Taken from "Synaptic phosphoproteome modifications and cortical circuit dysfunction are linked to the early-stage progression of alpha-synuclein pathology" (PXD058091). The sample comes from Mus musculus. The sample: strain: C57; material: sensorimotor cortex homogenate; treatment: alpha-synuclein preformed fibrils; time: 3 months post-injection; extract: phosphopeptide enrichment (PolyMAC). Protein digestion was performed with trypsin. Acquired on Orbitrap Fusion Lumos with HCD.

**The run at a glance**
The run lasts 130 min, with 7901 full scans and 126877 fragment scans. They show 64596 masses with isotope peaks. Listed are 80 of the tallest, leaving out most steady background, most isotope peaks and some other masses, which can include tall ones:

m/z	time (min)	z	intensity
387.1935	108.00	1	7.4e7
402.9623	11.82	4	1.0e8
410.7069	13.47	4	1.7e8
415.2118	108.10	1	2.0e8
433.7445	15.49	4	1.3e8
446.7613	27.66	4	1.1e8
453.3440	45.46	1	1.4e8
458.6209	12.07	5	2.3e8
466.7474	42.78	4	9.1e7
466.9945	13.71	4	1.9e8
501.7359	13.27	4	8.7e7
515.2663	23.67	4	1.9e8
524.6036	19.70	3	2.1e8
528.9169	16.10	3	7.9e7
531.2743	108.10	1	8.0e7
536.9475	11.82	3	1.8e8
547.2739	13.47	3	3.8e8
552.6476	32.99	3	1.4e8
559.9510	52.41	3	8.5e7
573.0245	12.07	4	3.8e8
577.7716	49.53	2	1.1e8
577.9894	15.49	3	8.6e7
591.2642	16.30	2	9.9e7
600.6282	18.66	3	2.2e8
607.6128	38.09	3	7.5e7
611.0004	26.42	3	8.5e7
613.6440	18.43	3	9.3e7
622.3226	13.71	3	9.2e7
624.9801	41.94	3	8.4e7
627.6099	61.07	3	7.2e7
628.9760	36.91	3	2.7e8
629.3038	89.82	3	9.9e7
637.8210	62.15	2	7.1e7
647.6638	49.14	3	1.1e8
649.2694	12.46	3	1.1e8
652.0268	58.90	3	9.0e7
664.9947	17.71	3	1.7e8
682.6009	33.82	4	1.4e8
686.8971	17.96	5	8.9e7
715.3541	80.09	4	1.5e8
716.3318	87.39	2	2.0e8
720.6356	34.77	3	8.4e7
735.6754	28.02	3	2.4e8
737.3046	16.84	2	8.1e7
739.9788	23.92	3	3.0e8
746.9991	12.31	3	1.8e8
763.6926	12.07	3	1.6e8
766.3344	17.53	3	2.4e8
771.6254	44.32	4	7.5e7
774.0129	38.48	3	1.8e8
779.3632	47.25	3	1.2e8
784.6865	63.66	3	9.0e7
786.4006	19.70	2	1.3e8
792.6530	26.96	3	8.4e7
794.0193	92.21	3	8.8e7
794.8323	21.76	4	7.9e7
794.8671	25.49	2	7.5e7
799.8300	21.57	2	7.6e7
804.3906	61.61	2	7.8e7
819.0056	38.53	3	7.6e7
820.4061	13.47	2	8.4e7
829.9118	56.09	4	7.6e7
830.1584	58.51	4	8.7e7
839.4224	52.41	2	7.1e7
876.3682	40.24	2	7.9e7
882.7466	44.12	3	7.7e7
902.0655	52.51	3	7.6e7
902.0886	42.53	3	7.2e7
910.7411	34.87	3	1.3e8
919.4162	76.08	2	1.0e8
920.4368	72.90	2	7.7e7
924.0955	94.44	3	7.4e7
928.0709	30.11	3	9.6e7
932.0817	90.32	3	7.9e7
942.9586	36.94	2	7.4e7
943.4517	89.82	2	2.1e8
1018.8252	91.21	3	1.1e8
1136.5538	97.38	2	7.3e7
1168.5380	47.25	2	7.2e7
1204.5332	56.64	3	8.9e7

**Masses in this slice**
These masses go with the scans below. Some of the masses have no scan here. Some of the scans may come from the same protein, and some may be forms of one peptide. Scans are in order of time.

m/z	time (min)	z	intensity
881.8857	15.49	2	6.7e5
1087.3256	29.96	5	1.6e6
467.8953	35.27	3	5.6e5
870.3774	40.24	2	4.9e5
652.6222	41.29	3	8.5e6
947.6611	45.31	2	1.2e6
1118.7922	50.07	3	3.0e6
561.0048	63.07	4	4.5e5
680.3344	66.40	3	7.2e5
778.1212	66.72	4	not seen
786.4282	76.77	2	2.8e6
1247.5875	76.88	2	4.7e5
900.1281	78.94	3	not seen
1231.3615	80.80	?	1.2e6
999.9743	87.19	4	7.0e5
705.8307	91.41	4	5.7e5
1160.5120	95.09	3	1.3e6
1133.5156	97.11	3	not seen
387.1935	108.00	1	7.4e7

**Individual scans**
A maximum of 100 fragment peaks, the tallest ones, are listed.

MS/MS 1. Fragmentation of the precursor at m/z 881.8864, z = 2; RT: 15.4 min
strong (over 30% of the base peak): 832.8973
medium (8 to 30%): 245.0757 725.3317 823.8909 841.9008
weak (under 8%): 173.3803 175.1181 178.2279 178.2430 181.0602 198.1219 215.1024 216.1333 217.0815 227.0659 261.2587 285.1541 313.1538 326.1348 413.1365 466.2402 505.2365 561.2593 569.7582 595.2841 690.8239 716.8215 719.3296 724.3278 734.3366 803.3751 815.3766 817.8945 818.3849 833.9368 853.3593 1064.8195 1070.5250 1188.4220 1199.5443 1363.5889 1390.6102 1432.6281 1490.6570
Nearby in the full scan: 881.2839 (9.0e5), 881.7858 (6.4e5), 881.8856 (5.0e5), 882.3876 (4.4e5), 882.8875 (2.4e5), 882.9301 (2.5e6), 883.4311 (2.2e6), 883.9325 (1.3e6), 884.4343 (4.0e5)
Plausible peptides: {"SKS[Phospho]IEEREEEYQR": "95%"}
From: R3H domain-containing protein 2 (R3hdm2, Q80TM6) (or a close relative)
Peak identities: y1 = 175.12, b2-H2O = 198.12, b2 = 216.13, b3-H3PO4 = 285.15, y3 = 466.24, y7^2 = 505.24, y8^2 = 569.76, y4 = 595.28, y10^2 = 690.82, y5 = 724.33, y11-H3PO4^2 = 725.33, prec-H3PO4^2 = 832.90, y6 = 853.36, b10-H3PO4 = 1199.54, b12-H3PO4 = 1490.66

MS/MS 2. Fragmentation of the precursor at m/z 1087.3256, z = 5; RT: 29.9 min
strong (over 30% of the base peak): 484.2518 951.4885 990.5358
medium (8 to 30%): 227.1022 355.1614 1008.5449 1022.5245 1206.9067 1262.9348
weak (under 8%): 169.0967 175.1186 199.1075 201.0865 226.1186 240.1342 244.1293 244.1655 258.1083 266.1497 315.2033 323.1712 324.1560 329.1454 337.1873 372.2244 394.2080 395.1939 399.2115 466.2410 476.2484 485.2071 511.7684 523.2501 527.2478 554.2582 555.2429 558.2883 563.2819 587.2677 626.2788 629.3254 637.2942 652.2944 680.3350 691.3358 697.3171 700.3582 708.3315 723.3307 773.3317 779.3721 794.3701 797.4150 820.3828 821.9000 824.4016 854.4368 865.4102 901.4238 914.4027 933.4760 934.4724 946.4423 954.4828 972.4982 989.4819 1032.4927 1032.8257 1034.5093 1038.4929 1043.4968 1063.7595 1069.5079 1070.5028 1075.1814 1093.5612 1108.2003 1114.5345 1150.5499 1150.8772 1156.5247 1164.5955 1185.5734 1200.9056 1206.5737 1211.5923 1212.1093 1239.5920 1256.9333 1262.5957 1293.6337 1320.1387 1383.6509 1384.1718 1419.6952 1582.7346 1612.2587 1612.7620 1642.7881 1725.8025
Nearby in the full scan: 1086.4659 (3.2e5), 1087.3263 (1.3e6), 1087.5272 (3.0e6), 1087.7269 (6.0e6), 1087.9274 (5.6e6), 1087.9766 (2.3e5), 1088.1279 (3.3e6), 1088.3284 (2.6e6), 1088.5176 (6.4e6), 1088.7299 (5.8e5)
Plausible peptides: unidentified

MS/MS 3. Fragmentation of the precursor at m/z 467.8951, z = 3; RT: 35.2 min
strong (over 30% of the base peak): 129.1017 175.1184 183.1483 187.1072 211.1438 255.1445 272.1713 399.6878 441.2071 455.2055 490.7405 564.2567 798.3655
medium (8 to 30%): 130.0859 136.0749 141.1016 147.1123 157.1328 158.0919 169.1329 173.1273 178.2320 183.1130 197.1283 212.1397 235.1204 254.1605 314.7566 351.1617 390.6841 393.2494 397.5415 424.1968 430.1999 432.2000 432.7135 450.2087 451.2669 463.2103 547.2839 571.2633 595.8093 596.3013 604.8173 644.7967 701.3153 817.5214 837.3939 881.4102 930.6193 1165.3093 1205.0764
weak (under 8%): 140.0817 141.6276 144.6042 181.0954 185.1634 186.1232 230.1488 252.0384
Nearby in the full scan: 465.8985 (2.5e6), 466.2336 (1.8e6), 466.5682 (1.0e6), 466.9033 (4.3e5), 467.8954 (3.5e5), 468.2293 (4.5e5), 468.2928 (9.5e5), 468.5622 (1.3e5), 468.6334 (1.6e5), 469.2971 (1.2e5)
Plausible peptides: {"LPLVT[Phospho]PHTQC[Carbamidomethyl]R": "99%"}
From: 26S proteasome regulatory subunit 4 (Psmc1, P62192)
Peak identities: y1-NH3 = 158.09, y1 = 175.12, a2 = 183.15, b2 = 211.14, internal PH = 235.12, y5^2 = 351.16, y6-H2O^2 = 390.68, y6^2 = 399.69, y10^3 = 430.20, y7-H3PO4^2 = 441.21, y3 = 463.21, y8-H3PO4^2 = 490.74, y9-H3PO4^2 = 547.28, y4 = 564.26, y10-H3PO4^2 = 595.81, y10^2 = 644.80, y5 = 701.32, y6 = 798.37, y7-H3PO4 = 881.41

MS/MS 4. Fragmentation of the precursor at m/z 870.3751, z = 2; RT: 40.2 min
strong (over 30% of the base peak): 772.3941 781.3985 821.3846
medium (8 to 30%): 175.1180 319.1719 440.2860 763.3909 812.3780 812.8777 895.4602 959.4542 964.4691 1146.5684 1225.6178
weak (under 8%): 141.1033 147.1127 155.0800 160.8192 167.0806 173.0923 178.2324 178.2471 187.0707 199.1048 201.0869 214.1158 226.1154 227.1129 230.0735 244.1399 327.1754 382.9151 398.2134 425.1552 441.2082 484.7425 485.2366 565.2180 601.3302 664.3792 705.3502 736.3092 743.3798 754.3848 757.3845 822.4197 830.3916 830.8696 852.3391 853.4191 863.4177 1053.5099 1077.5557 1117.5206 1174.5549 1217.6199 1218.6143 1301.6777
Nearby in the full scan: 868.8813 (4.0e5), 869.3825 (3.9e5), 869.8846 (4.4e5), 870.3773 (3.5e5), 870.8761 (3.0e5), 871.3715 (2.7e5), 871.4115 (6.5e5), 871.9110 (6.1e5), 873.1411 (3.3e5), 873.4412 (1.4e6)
Plausible peptides: {"SRT[Phospho]AS[Phospho]LTSAASIDGSR": "85%", "S[Phospho]RTAS[Phospho]LTSAASIDGSR": "10%"}
From: Protein NDRG2 (Ndrg2, Q9QYG0)
Peak identities (first sequence): y1 = 175.12, b2-NH3 = 227.11, b2 = 244.14, y3 = 319.17, b3-H3PO4 = 327.18, b4-H3PO4 = 398.21, b3 = 425.16, b5-H3PO4 = 565.22, y7 = 705.35, prec-H3PO4^2 = 821.38, y9 = 863.42, y10 = 964.47, y11 = 1077.56, y12-H3PO4 = 1146.57, y13-H3PO4 = 1217.62, y13-H3PO4+i = 1218.61

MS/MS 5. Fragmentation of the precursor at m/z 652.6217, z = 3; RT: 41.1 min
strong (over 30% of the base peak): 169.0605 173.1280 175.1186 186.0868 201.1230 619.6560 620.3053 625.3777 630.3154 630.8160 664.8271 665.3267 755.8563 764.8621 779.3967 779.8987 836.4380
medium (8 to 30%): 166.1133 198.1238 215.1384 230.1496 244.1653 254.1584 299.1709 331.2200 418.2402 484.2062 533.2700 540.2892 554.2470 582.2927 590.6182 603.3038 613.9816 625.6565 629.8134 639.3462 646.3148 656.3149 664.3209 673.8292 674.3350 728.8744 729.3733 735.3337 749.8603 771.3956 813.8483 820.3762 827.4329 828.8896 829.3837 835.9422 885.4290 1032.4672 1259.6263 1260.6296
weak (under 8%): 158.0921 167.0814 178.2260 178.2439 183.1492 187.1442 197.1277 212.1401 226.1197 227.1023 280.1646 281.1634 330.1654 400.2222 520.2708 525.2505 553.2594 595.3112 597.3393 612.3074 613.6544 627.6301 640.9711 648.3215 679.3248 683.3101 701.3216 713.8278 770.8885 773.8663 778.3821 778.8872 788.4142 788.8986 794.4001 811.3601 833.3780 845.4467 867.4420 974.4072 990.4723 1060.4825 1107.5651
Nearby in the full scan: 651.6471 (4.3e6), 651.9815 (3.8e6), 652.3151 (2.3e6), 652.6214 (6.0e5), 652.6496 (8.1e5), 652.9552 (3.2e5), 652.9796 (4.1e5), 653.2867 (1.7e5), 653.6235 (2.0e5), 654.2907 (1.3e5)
Plausible peptides: {"SLEPRPWS[Phospho]STDSDGSVR": "60%", "SLEPRPWSS[Phospho]TDSDGSVR": "20%", "SLEPRPWSST[Phospho]DSDGSVR": "5%"}
From: R3H domain-containing protein 2 (R3hdm2, Q80TM6)
Peak identities (first sequence): y1-NH3 = 158.09, a2 = 173.13, y1 = 175.12, b2 = 201.12, b3 = 330.17, y4 = 418.24, y5 = 533.27, y6 = 620.31, y14-H3PO4^2 = 764.86, y14^2 = 813.85, y15-H3PO4^2 = 829.38

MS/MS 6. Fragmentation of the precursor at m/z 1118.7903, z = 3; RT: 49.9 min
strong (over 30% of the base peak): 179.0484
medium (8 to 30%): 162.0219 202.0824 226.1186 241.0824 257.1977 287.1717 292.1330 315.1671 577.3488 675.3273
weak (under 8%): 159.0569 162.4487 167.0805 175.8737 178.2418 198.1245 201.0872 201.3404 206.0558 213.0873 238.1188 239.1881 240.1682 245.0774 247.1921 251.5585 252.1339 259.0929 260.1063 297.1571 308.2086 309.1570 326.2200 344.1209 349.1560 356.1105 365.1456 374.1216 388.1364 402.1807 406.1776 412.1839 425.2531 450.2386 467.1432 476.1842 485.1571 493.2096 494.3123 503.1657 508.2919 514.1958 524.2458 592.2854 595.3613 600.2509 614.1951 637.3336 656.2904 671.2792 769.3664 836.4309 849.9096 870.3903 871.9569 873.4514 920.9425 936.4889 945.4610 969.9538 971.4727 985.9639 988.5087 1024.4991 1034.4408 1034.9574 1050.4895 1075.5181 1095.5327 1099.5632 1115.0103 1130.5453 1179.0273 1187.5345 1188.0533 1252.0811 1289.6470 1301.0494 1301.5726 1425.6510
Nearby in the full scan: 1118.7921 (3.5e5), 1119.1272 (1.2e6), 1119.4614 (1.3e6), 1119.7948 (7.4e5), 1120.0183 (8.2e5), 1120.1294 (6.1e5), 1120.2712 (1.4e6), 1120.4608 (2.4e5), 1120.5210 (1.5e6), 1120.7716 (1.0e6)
Plausible peptides: {"KKS[Phospho]PAT[Phospho]PQAKPDGAAGMAAEEEEDEYSGGLC[Carbamidomethyl]": "99%"}
From: Gamma-soluble NSF attachment protein (Napg, Q9CWZ7)
Peak identities: y1 = 179.05, internal PQ-CO = 198.12, internal AE = 201.09, internal SGG = 202.08, internal PD = 213.09, internal PQ = 226.12, b2-H2O = 239.19, b2-NH3 = 240.17, internal EE-H2O = 241.08, internal ED = 245.08, b2 = 257.20, internal EE = 259.09, internal AGM = 260.11, y2 = 292.13, internal PQA = 297.16, internal SGGL = 315.17, b3-H3PO4 = 326.22, y3 = 349.16, internal EED-H2O = 356.11, internal YSGG = 365.15, internal EED = 374.12, internal EEE = 388.14, y4 = 406.18, internal PDGAA = 412.18, internal PQAK = 425.25, y5 = 493.21, b5-H3PO4 = 494.31, internal EEED = 503.17, b5 = 592.29, internal PQAKPD = 637.33, b6-H3PO4 = 675.33, b17-H3PO4^2 = 849.91, b19-H3PO4^2 = 920.94, b9-H3PO4 = 971.47, b20^2 = 1034.44, b10-H3PO4 = 1099.56, b23-H3PO4^2 = 1179.03, b25-H3PO4^2 = 1301.05

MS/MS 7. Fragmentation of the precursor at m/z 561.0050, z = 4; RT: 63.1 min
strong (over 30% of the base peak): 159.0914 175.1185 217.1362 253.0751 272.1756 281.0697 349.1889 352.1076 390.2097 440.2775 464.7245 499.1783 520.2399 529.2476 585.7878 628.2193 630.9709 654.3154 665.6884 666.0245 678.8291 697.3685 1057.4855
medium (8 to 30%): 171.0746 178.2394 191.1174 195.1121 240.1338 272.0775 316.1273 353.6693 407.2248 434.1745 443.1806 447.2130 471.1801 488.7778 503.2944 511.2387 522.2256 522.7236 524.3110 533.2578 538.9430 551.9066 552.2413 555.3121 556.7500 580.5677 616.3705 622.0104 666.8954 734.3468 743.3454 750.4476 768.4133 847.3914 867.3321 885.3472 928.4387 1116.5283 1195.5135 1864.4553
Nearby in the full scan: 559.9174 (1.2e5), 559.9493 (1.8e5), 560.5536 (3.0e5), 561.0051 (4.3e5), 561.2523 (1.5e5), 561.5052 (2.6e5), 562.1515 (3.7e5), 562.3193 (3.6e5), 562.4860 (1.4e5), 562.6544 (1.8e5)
Plausible peptides: {"C[Pyro-carbamidomethyl]HAFEKEWIEC[Carbamidomethyl]AHGIGGTR": "75%", "another sequence or form": "25%"}
From: NADH dehydrogenase [ubiquinone] iron-sulfur protein 5 (Ndufs5, Q99LY9), if the peptide is right
Peak identities: immonium W = 159.09, y1 = 175.12, a2 = 253.08, b2 = 281.07, internal EW = 316.13, y7^2 = 349.19, b3 = 352.11, y4 = 390.21, b7-H2O^2 = 434.17, b7^2 = 443.18, y9^2 = 464.72, a4 = 471.18, b4 = 499.18, y5 = 503.29, y10-H2O^2 = 520.24, y10^2 = 529.25, prec-NH3^4 = 556.75, y11^2 = 585.79, b5 = 628.22, y17^3 = 654.32, y12^2 = 678.83, y7 = 697.37, y13-H2O^2 = 734.35, y13^2 = 743.35, y8 = 768.41, b7-H2O = 867.33, b7 = 885.35, y9 = 928.44, y10 = 1057.49

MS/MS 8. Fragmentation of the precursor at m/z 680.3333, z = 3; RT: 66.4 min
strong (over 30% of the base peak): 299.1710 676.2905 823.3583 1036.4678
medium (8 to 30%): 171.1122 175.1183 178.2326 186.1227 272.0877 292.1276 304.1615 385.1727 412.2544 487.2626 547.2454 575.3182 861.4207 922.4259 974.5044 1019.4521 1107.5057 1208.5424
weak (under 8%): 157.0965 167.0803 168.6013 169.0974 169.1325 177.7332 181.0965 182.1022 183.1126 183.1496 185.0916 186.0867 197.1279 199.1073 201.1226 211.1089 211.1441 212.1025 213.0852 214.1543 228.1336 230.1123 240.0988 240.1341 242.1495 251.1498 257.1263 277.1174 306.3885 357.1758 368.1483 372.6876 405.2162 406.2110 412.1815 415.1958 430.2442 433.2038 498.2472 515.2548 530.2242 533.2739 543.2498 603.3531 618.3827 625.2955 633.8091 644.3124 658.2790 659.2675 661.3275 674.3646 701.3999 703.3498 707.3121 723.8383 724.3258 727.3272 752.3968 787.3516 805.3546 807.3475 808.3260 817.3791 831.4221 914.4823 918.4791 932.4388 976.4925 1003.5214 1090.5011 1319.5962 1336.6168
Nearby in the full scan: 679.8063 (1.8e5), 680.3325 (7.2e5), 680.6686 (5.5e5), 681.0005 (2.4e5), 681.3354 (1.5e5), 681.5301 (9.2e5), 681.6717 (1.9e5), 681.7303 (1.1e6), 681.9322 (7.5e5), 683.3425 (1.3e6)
Plausible peptides: {"AVQLYQQTANVFENEER": "99%"}
From: Gamma-soluble NSF attachment protein (Napg, Q9CWZ7)
Peak identities: b2 = 171.11, y1 = 175.12, internal AN = 186.09, internal QT-H2O = 212.10, internal QL-CO = 214.15, internal VQ = 228.13, internal QT = 230.11, internal QL = 242.15, internal QQ = 257.13, internal FE = 277.12, internal YQ = 292.13, b3 = 299.17, y2 = 304.16, internal QLY = 405.22, y6^2 = 412.18, b4 = 412.25, y3-H2O = 415.20, y3 = 433.20, y4-NH3 = 530.22, internal QLYQ = 533.27, y4 = 547.25, b5 = 575.32, y5-H2O = 658.28, y5-NH3 = 659.27, y5 = 676.29, y12-H2O^2 = 723.84, y12-NH3^2 = 724.33, y6-H2O = 805.35, y6 = 823.36, b8-H2O = 914.48, y7 = 922.43, b9 = 1003.52, y8-NH3 = 1019.45, y8 = 1036.47, y9 = 1107.51, y10 = 1208.54, y11-NH3 = 1319.60, y11 = 1336.62

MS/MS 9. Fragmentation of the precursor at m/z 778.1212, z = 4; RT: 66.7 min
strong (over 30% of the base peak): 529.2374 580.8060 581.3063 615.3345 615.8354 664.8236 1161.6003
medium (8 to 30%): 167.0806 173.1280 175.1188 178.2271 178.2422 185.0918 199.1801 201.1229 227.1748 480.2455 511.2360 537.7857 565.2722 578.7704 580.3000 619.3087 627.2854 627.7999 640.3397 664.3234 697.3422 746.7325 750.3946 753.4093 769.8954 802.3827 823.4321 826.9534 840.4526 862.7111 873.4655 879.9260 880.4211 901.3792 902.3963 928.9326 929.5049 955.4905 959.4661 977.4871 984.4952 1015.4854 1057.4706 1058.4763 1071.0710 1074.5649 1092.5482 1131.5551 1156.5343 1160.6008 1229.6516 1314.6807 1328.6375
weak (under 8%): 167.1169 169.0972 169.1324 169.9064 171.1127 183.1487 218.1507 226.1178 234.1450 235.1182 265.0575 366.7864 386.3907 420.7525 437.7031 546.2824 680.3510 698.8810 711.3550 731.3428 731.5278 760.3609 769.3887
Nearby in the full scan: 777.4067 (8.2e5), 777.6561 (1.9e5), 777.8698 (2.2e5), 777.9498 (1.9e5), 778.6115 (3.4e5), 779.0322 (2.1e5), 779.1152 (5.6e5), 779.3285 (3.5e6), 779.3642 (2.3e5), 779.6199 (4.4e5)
Plausible peptides: {"IWRRSY[Phospho]DVPPPPMEPDHPFYSNISK isolated at M+1": "40%", "another sequence or form": "60%"}
From: Phosphoglycerate mutase 1 (Pgam1, Q9DBJ1), if the peptide is right
Peak identities: y2 = 234.15, b7^2 = 529.24, b8^2 = 578.77, y15^2 = 879.93, y15^2+i = 880.42, y8 = 955.49, b7 = 1057.47, b7+i = 1058.48, y9 = 1092.55, b8 = 1156.53

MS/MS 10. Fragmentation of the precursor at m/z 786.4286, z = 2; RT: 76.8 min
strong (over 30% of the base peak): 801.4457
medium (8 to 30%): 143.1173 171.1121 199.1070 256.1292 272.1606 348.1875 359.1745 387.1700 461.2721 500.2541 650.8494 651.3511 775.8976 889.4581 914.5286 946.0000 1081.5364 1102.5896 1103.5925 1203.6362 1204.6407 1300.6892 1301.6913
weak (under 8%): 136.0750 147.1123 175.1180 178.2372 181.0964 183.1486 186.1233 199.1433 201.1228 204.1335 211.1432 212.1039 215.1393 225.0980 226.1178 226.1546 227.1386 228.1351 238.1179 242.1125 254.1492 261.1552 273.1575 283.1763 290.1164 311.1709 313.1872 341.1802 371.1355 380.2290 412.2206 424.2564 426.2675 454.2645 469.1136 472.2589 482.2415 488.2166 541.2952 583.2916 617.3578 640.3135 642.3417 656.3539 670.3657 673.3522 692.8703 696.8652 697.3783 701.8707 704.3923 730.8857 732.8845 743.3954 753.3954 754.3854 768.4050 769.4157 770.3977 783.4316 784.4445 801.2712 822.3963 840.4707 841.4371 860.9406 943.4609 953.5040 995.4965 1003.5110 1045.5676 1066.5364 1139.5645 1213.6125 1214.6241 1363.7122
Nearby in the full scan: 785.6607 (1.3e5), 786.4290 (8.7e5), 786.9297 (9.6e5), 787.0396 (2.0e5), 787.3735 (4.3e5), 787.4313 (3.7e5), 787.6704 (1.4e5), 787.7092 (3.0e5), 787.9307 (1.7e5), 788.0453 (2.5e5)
Plausible peptides: {"GLTPTGMLPSGVLSGGK": "99%"}
From: Protein phosphatase 3 catalytic subunit alpha (Ppp3ca, P63328)
Peak identities: a2 = 143.12, y1 = 147.11, b2 = 171.11, internal TP-H2O = 181.10, internal LP-CO = 183.15, y2-H2O = 186.12, internal TP = 199.11, internal LS = 201.12, y2 = 204.13, internal LP = 211.14, internal LT = 215.14, internal PTG-H2O = 238.12, internal PSG = 242.11, b3-H2O = 254.15, internal PTG = 256.13, y3 = 261.16, b3 = 272.16, internal TGM = 290.12, internal PSGV = 341.18, y4 = 348.19, internal PTGM = 387.17, internal PSGVL = 454.26, y5 = 461.27, internal PTGML = 500.25, internal PSGVLS = 541.30, y7 = 617.36, b7-H2O = 640.31, y14-NH3^2 = 642.34, y14^2 = 650.85, y8 = 704.39, b8-H2O = 753.40, y9-H2O = 783.43, y9 = 801.45, y10 = 914.53, y11 = 1045.57, y12 = 1102.59, y12+i = 1103.59, y13 = 1203.64, y13+i = 1204.64, y14 = 1300.69, y14+i = 1301.69

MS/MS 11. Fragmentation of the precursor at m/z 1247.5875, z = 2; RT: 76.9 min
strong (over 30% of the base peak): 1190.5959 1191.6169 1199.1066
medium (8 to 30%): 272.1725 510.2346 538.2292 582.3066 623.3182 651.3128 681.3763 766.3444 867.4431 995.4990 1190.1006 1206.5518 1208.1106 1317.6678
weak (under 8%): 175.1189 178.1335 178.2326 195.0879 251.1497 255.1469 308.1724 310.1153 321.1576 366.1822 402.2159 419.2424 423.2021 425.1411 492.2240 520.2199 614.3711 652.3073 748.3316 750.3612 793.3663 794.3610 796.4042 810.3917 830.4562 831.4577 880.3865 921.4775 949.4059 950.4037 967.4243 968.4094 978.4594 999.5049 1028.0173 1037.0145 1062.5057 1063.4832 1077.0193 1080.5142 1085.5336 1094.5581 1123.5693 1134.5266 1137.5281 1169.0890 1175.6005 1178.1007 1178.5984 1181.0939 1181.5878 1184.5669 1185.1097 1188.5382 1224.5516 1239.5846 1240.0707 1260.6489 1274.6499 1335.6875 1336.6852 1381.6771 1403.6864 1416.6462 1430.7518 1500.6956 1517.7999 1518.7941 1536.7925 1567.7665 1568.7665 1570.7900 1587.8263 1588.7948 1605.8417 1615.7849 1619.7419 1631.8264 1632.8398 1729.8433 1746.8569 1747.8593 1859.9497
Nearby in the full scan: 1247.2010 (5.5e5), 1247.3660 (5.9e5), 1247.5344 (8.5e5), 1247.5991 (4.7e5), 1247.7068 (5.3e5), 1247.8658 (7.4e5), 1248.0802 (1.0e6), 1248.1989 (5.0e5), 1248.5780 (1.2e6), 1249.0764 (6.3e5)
Plausible peptides: {"GLSLSRFS[Phospho]WGAEGQKPGFGYGGR": "45%", "GLSLS[Phospho]RFSWGAEGQKPGFGYGGR": "10%", "GLS[Phospho]LSRFSWGAEGQKPGFGYGGR": "5%", "another sequence or form": "40%"}
From: Isoform 4 of Myelin basic protein (Mbp, P04370-4) (or a close relative), if the peptide is right
Peak identities (first sequence): y1 = 175.12, y5-NH3 = 492.22, b6 = 614.37, y8-NH3 = 793.37, y8 = 810.39, b8-H3PO4 = 830.46, b8-H3PO4+i = 831.46, y11 = 1123.57, b11-H2O = 1224.55

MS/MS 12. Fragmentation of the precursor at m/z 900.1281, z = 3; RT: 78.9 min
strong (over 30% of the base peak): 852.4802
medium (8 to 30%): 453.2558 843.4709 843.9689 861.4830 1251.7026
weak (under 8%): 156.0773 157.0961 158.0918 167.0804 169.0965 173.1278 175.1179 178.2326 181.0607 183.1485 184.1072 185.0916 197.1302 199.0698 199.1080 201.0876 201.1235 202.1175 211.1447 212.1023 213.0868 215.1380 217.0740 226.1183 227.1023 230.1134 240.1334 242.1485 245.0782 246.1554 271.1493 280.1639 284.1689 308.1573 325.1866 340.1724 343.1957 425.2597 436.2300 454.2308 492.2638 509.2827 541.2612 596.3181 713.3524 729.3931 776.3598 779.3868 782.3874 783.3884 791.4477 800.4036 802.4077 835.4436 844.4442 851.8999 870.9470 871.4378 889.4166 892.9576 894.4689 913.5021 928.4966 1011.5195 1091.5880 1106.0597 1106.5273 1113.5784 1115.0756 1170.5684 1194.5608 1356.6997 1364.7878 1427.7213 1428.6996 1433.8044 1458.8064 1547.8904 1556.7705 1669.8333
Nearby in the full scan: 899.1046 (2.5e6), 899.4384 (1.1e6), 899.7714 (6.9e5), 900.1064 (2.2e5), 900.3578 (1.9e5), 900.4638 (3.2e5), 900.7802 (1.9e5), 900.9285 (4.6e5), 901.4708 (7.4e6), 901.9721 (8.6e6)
Plausible peptides: {"QTLQSATVEAIEADEAIKGFSPQHK": "99%"}
From: Protein phosphatase 3 catalytic subunit alpha (Ppp3ca, P63328)
Peak identities: a2 = 202.12, b2-H2O = 212.10, b2-NH3 = 213.09, b2 = 230.11, y2 = 284.17, b3-H2O = 325.19, b3 = 343.20, b4-NH3 = 454.23, y4-NH3 = 492.26, y4 = 509.28, b5-NH3 = 541.26, y5 = 596.32, b7-NH3 = 713.35, y7-H2O = 782.39, y7-NH3 = 783.39, y7 = 800.40, y15^2 = 835.44, y16^2 = 870.95, y8 = 928.50, b10-H2O = 1011.52, y21-NH3^2 = 1106.06, y12 = 1356.70, y13 = 1427.72, y14 = 1556.77, y15 = 1669.83

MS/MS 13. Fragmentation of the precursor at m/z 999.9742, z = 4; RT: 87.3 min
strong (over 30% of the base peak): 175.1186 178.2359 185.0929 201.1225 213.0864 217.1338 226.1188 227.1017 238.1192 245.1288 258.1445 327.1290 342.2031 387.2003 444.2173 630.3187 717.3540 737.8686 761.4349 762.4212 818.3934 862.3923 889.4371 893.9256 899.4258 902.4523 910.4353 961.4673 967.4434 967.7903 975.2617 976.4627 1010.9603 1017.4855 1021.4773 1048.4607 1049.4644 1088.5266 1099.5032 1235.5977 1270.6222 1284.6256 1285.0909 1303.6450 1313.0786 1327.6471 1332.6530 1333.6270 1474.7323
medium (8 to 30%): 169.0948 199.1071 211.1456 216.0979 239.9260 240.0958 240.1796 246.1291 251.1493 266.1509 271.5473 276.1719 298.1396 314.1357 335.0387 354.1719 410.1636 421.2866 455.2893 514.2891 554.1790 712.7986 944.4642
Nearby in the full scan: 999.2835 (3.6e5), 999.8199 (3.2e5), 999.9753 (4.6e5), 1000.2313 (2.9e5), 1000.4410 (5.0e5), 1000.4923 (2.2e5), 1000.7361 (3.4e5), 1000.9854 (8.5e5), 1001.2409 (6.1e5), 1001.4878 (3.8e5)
Plausible peptides: {"ILDILGETC[Carbamidomethyl]KSEPVKEEGS[Phospho]ELEQPFAQATSSVGPDR": "35%", "ILDILGETC[Carbamidomethyl]KS[Phospho]EPVKEEGSELEQPFAQATSSVGPDR": "35%", "ILDILGET[Phospho]C[Carbamidomethyl]KSEPVKEEGSELEQPFAQATSSVGPDR": "20%"}
From: Scaffold attachment factor B1 (Safb, D3YXK2) (or a close relative)
Peak identities (first sequence): y1 = 175.12, internal SEP = 314.14, b3 = 342.20, y3 = 387.20, y4 = 444.22, b4 = 455.29, y6 = 630.32, y7 = 717.35, y8 = 818.39, y9 = 889.44, y10 = 1017.49, y11 = 1088.53, y12 = 1235.60, y24-H3PO4^2 = 1270.62, y13 = 1332.65

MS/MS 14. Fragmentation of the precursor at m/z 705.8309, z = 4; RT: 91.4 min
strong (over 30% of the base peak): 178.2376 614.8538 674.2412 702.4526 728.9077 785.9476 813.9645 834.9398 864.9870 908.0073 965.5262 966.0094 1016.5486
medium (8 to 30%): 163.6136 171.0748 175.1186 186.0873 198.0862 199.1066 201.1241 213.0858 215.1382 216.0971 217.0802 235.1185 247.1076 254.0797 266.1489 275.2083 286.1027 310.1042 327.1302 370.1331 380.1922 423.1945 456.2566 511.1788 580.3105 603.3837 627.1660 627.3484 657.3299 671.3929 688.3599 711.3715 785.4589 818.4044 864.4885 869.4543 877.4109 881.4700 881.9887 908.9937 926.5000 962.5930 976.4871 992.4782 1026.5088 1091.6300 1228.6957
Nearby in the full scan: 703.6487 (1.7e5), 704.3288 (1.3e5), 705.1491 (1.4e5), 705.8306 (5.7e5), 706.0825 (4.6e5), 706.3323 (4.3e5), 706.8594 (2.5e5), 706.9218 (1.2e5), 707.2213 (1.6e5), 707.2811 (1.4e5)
Plausible peptides: {"DS[Phospho]SQEYTDSTGIDLHEFLVNTLKK": "55%", "DSS[Phospho]QEYTDSTGIDLHEFLVNTLKK": "40%"}
From: R3H domain-containing protein 2 (R3hdm2, Q80TM6)
Peak identities (first sequence): y2 = 275.21, internal LHE = 380.19, y5 = 603.38, y10^2 = 614.85, b5 = 627.17, y11^2 = 671.39, y6 = 702.45, y12^2 = 728.91, y13^2 = 785.46, y14^2 = 813.96, y15^2 = 864.49, y16^2 = 908.01, y8 = 962.59, y17^2 = 965.53, y9 = 1091.63, y10 = 1228.70

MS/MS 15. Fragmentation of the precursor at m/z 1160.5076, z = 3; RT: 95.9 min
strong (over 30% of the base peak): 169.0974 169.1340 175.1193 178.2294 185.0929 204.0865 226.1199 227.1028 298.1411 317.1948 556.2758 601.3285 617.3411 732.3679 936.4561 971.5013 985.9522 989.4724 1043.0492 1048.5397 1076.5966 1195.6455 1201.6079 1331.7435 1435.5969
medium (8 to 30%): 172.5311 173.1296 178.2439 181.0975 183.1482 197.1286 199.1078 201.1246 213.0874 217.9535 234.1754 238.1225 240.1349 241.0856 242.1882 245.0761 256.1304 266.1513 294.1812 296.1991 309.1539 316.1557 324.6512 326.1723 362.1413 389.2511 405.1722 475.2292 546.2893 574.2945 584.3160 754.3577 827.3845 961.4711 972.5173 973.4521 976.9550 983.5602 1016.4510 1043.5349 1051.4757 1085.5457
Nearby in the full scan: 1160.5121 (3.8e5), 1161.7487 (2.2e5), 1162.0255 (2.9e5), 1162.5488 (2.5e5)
Plausible peptides: {"VTEMLVNVLNIC[Carbamidomethyl]SDDELGS[Phospho]EEDGFDGATAAAR isolated at M+1": "80%", "VTEMLVN[Deamidated]VLNIC[Carbamidomethyl]SDDELGS[Phospho]EEDGFDGATAAAR": "5%", "another sequence or form": "15%"}
From: Protein phosphatase 3 catalytic subunit alpha (Ppp3ca, P63328)
Peak identities (first sequence): a2 = 173.13, y1 = 175.12, b2 = 201.12, y3 = 317.19, internal TEM = 362.14, b5 = 574.29, y7 = 617.34, y8 = 732.37, y10 = 936.46, y11 = 1051.48

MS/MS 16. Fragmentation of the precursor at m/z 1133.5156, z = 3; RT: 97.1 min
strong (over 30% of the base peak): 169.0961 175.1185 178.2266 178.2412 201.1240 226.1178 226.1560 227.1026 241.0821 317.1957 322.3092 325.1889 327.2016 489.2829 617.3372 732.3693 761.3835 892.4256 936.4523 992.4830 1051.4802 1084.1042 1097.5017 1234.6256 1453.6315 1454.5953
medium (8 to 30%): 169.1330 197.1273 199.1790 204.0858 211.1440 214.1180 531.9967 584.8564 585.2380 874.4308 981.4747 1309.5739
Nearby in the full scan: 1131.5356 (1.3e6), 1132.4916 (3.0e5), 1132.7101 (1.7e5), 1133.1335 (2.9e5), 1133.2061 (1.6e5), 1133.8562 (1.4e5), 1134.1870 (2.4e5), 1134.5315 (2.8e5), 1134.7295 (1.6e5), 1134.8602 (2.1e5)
Plausible peptides: {"VTEMLVNVLNIC[Carbamidomethyl]SDDELGSEEDGFDGATAAAR": "90%"}
From: Protein phosphatase 3 catalytic subunit alpha (Ppp3ca, P63328)
Peak identities: y1 = 175.12, b2 = 201.12, internal AAA = 214.12, y3 = 317.20, internal LVN = 327.20, y5 = 489.28, y7 = 617.34, y8 = 732.37, y10 = 936.45, y11 = 1051.48, y13 = 1309.57, y15 = 1453.63

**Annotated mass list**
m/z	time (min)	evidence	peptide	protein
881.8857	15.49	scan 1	SKS[Phospho]IEEREEEYQR	R3hdm2 (or a close relative)
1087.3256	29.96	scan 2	no label	-
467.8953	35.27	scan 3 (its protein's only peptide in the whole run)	LPLVT[Phospho]PHTQC[Carbamidomethyl]R	Psmc1 (rests on one peptide)
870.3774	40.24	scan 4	SRT[Phospho]AS[Phospho]LTSAASIDGSR (site uncertain)	Ndrg2
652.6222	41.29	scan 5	SLEPRPWS[Phospho]STDSDGSVR (site uncertain)	R3hdm2
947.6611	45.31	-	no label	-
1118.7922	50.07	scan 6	KKS[Phospho]PAT[Phospho]PQAKPDGAAGMAAEEEEDEYSGGLC[Carbamidomethyl]	Napg
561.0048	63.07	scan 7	C[Pyro-carbamidomethyl]HAFEKEWIEC[Carbamidomethyl]AHGIGGTR (uncertain)	Ndufs5, if the peptide is right
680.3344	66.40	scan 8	AVQLYQQTANVFENEER	Napg
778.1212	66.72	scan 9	IWRRSY[Phospho]DVPPPPMEPDHPFYSNISK isolated at M+1 (only a guess)	Pgam1, if the peptide is right
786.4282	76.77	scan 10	GLTPTGMLPSGVLSGGK	Ppp3ca
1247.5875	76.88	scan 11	GLSLSRFS[Phospho]WGAEGQKPGFGYGGR (only a guess)	Mbp (or a close relative), if the peptide is right
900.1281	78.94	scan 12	QTLQSATVEAIEADEAIKGFSPQHK	Ppp3ca
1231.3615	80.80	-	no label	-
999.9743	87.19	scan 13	ILDILGETC[Carbamidomethyl]KSEPVKEEGS[Phospho]ELEQPFAQATSSVGPDR (site uncertain)	Safb (or a close relative)
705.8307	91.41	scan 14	DS[Phospho]SQEYTDSTGIDLHEFLVNTLKK (site uncertain)	R3hdm2
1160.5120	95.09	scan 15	VTEMLVNVLNIC[Carbamidomethyl]SDDELGS[Phospho]EEDGFDGATAAAR isolated at M+1 (uncertain)	Ppp3ca
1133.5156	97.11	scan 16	VTEMLVNVLNIC[Carbamidomethyl]SDDELGSEEDGFDGATAAAR	Ppp3ca
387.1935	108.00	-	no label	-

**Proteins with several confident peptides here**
- Scans 1, 5 and 14: 3 peptides of R3H domain-containing protein 2 (R3hdm2, Q80TM6). These scans cover residues 141-164, 281-293 and 354-370 of its 1044 residues. 1 of the peptides could also come from a close relative.
- Scans 6 and 8: 2 peptides of Gamma-soluble NSF attachment protein (Napg, Q9CWZ7). These scans cover residues 133-149 and 282-312 of its 312 residues.
- Scans 10, 12, 15 and 16: 3 peptides of Protein phosphatase 3 catalytic subunit alpha (Ppp3ca, P63328). These scans cover residues 361-392 and 425-466 of its 521 residues.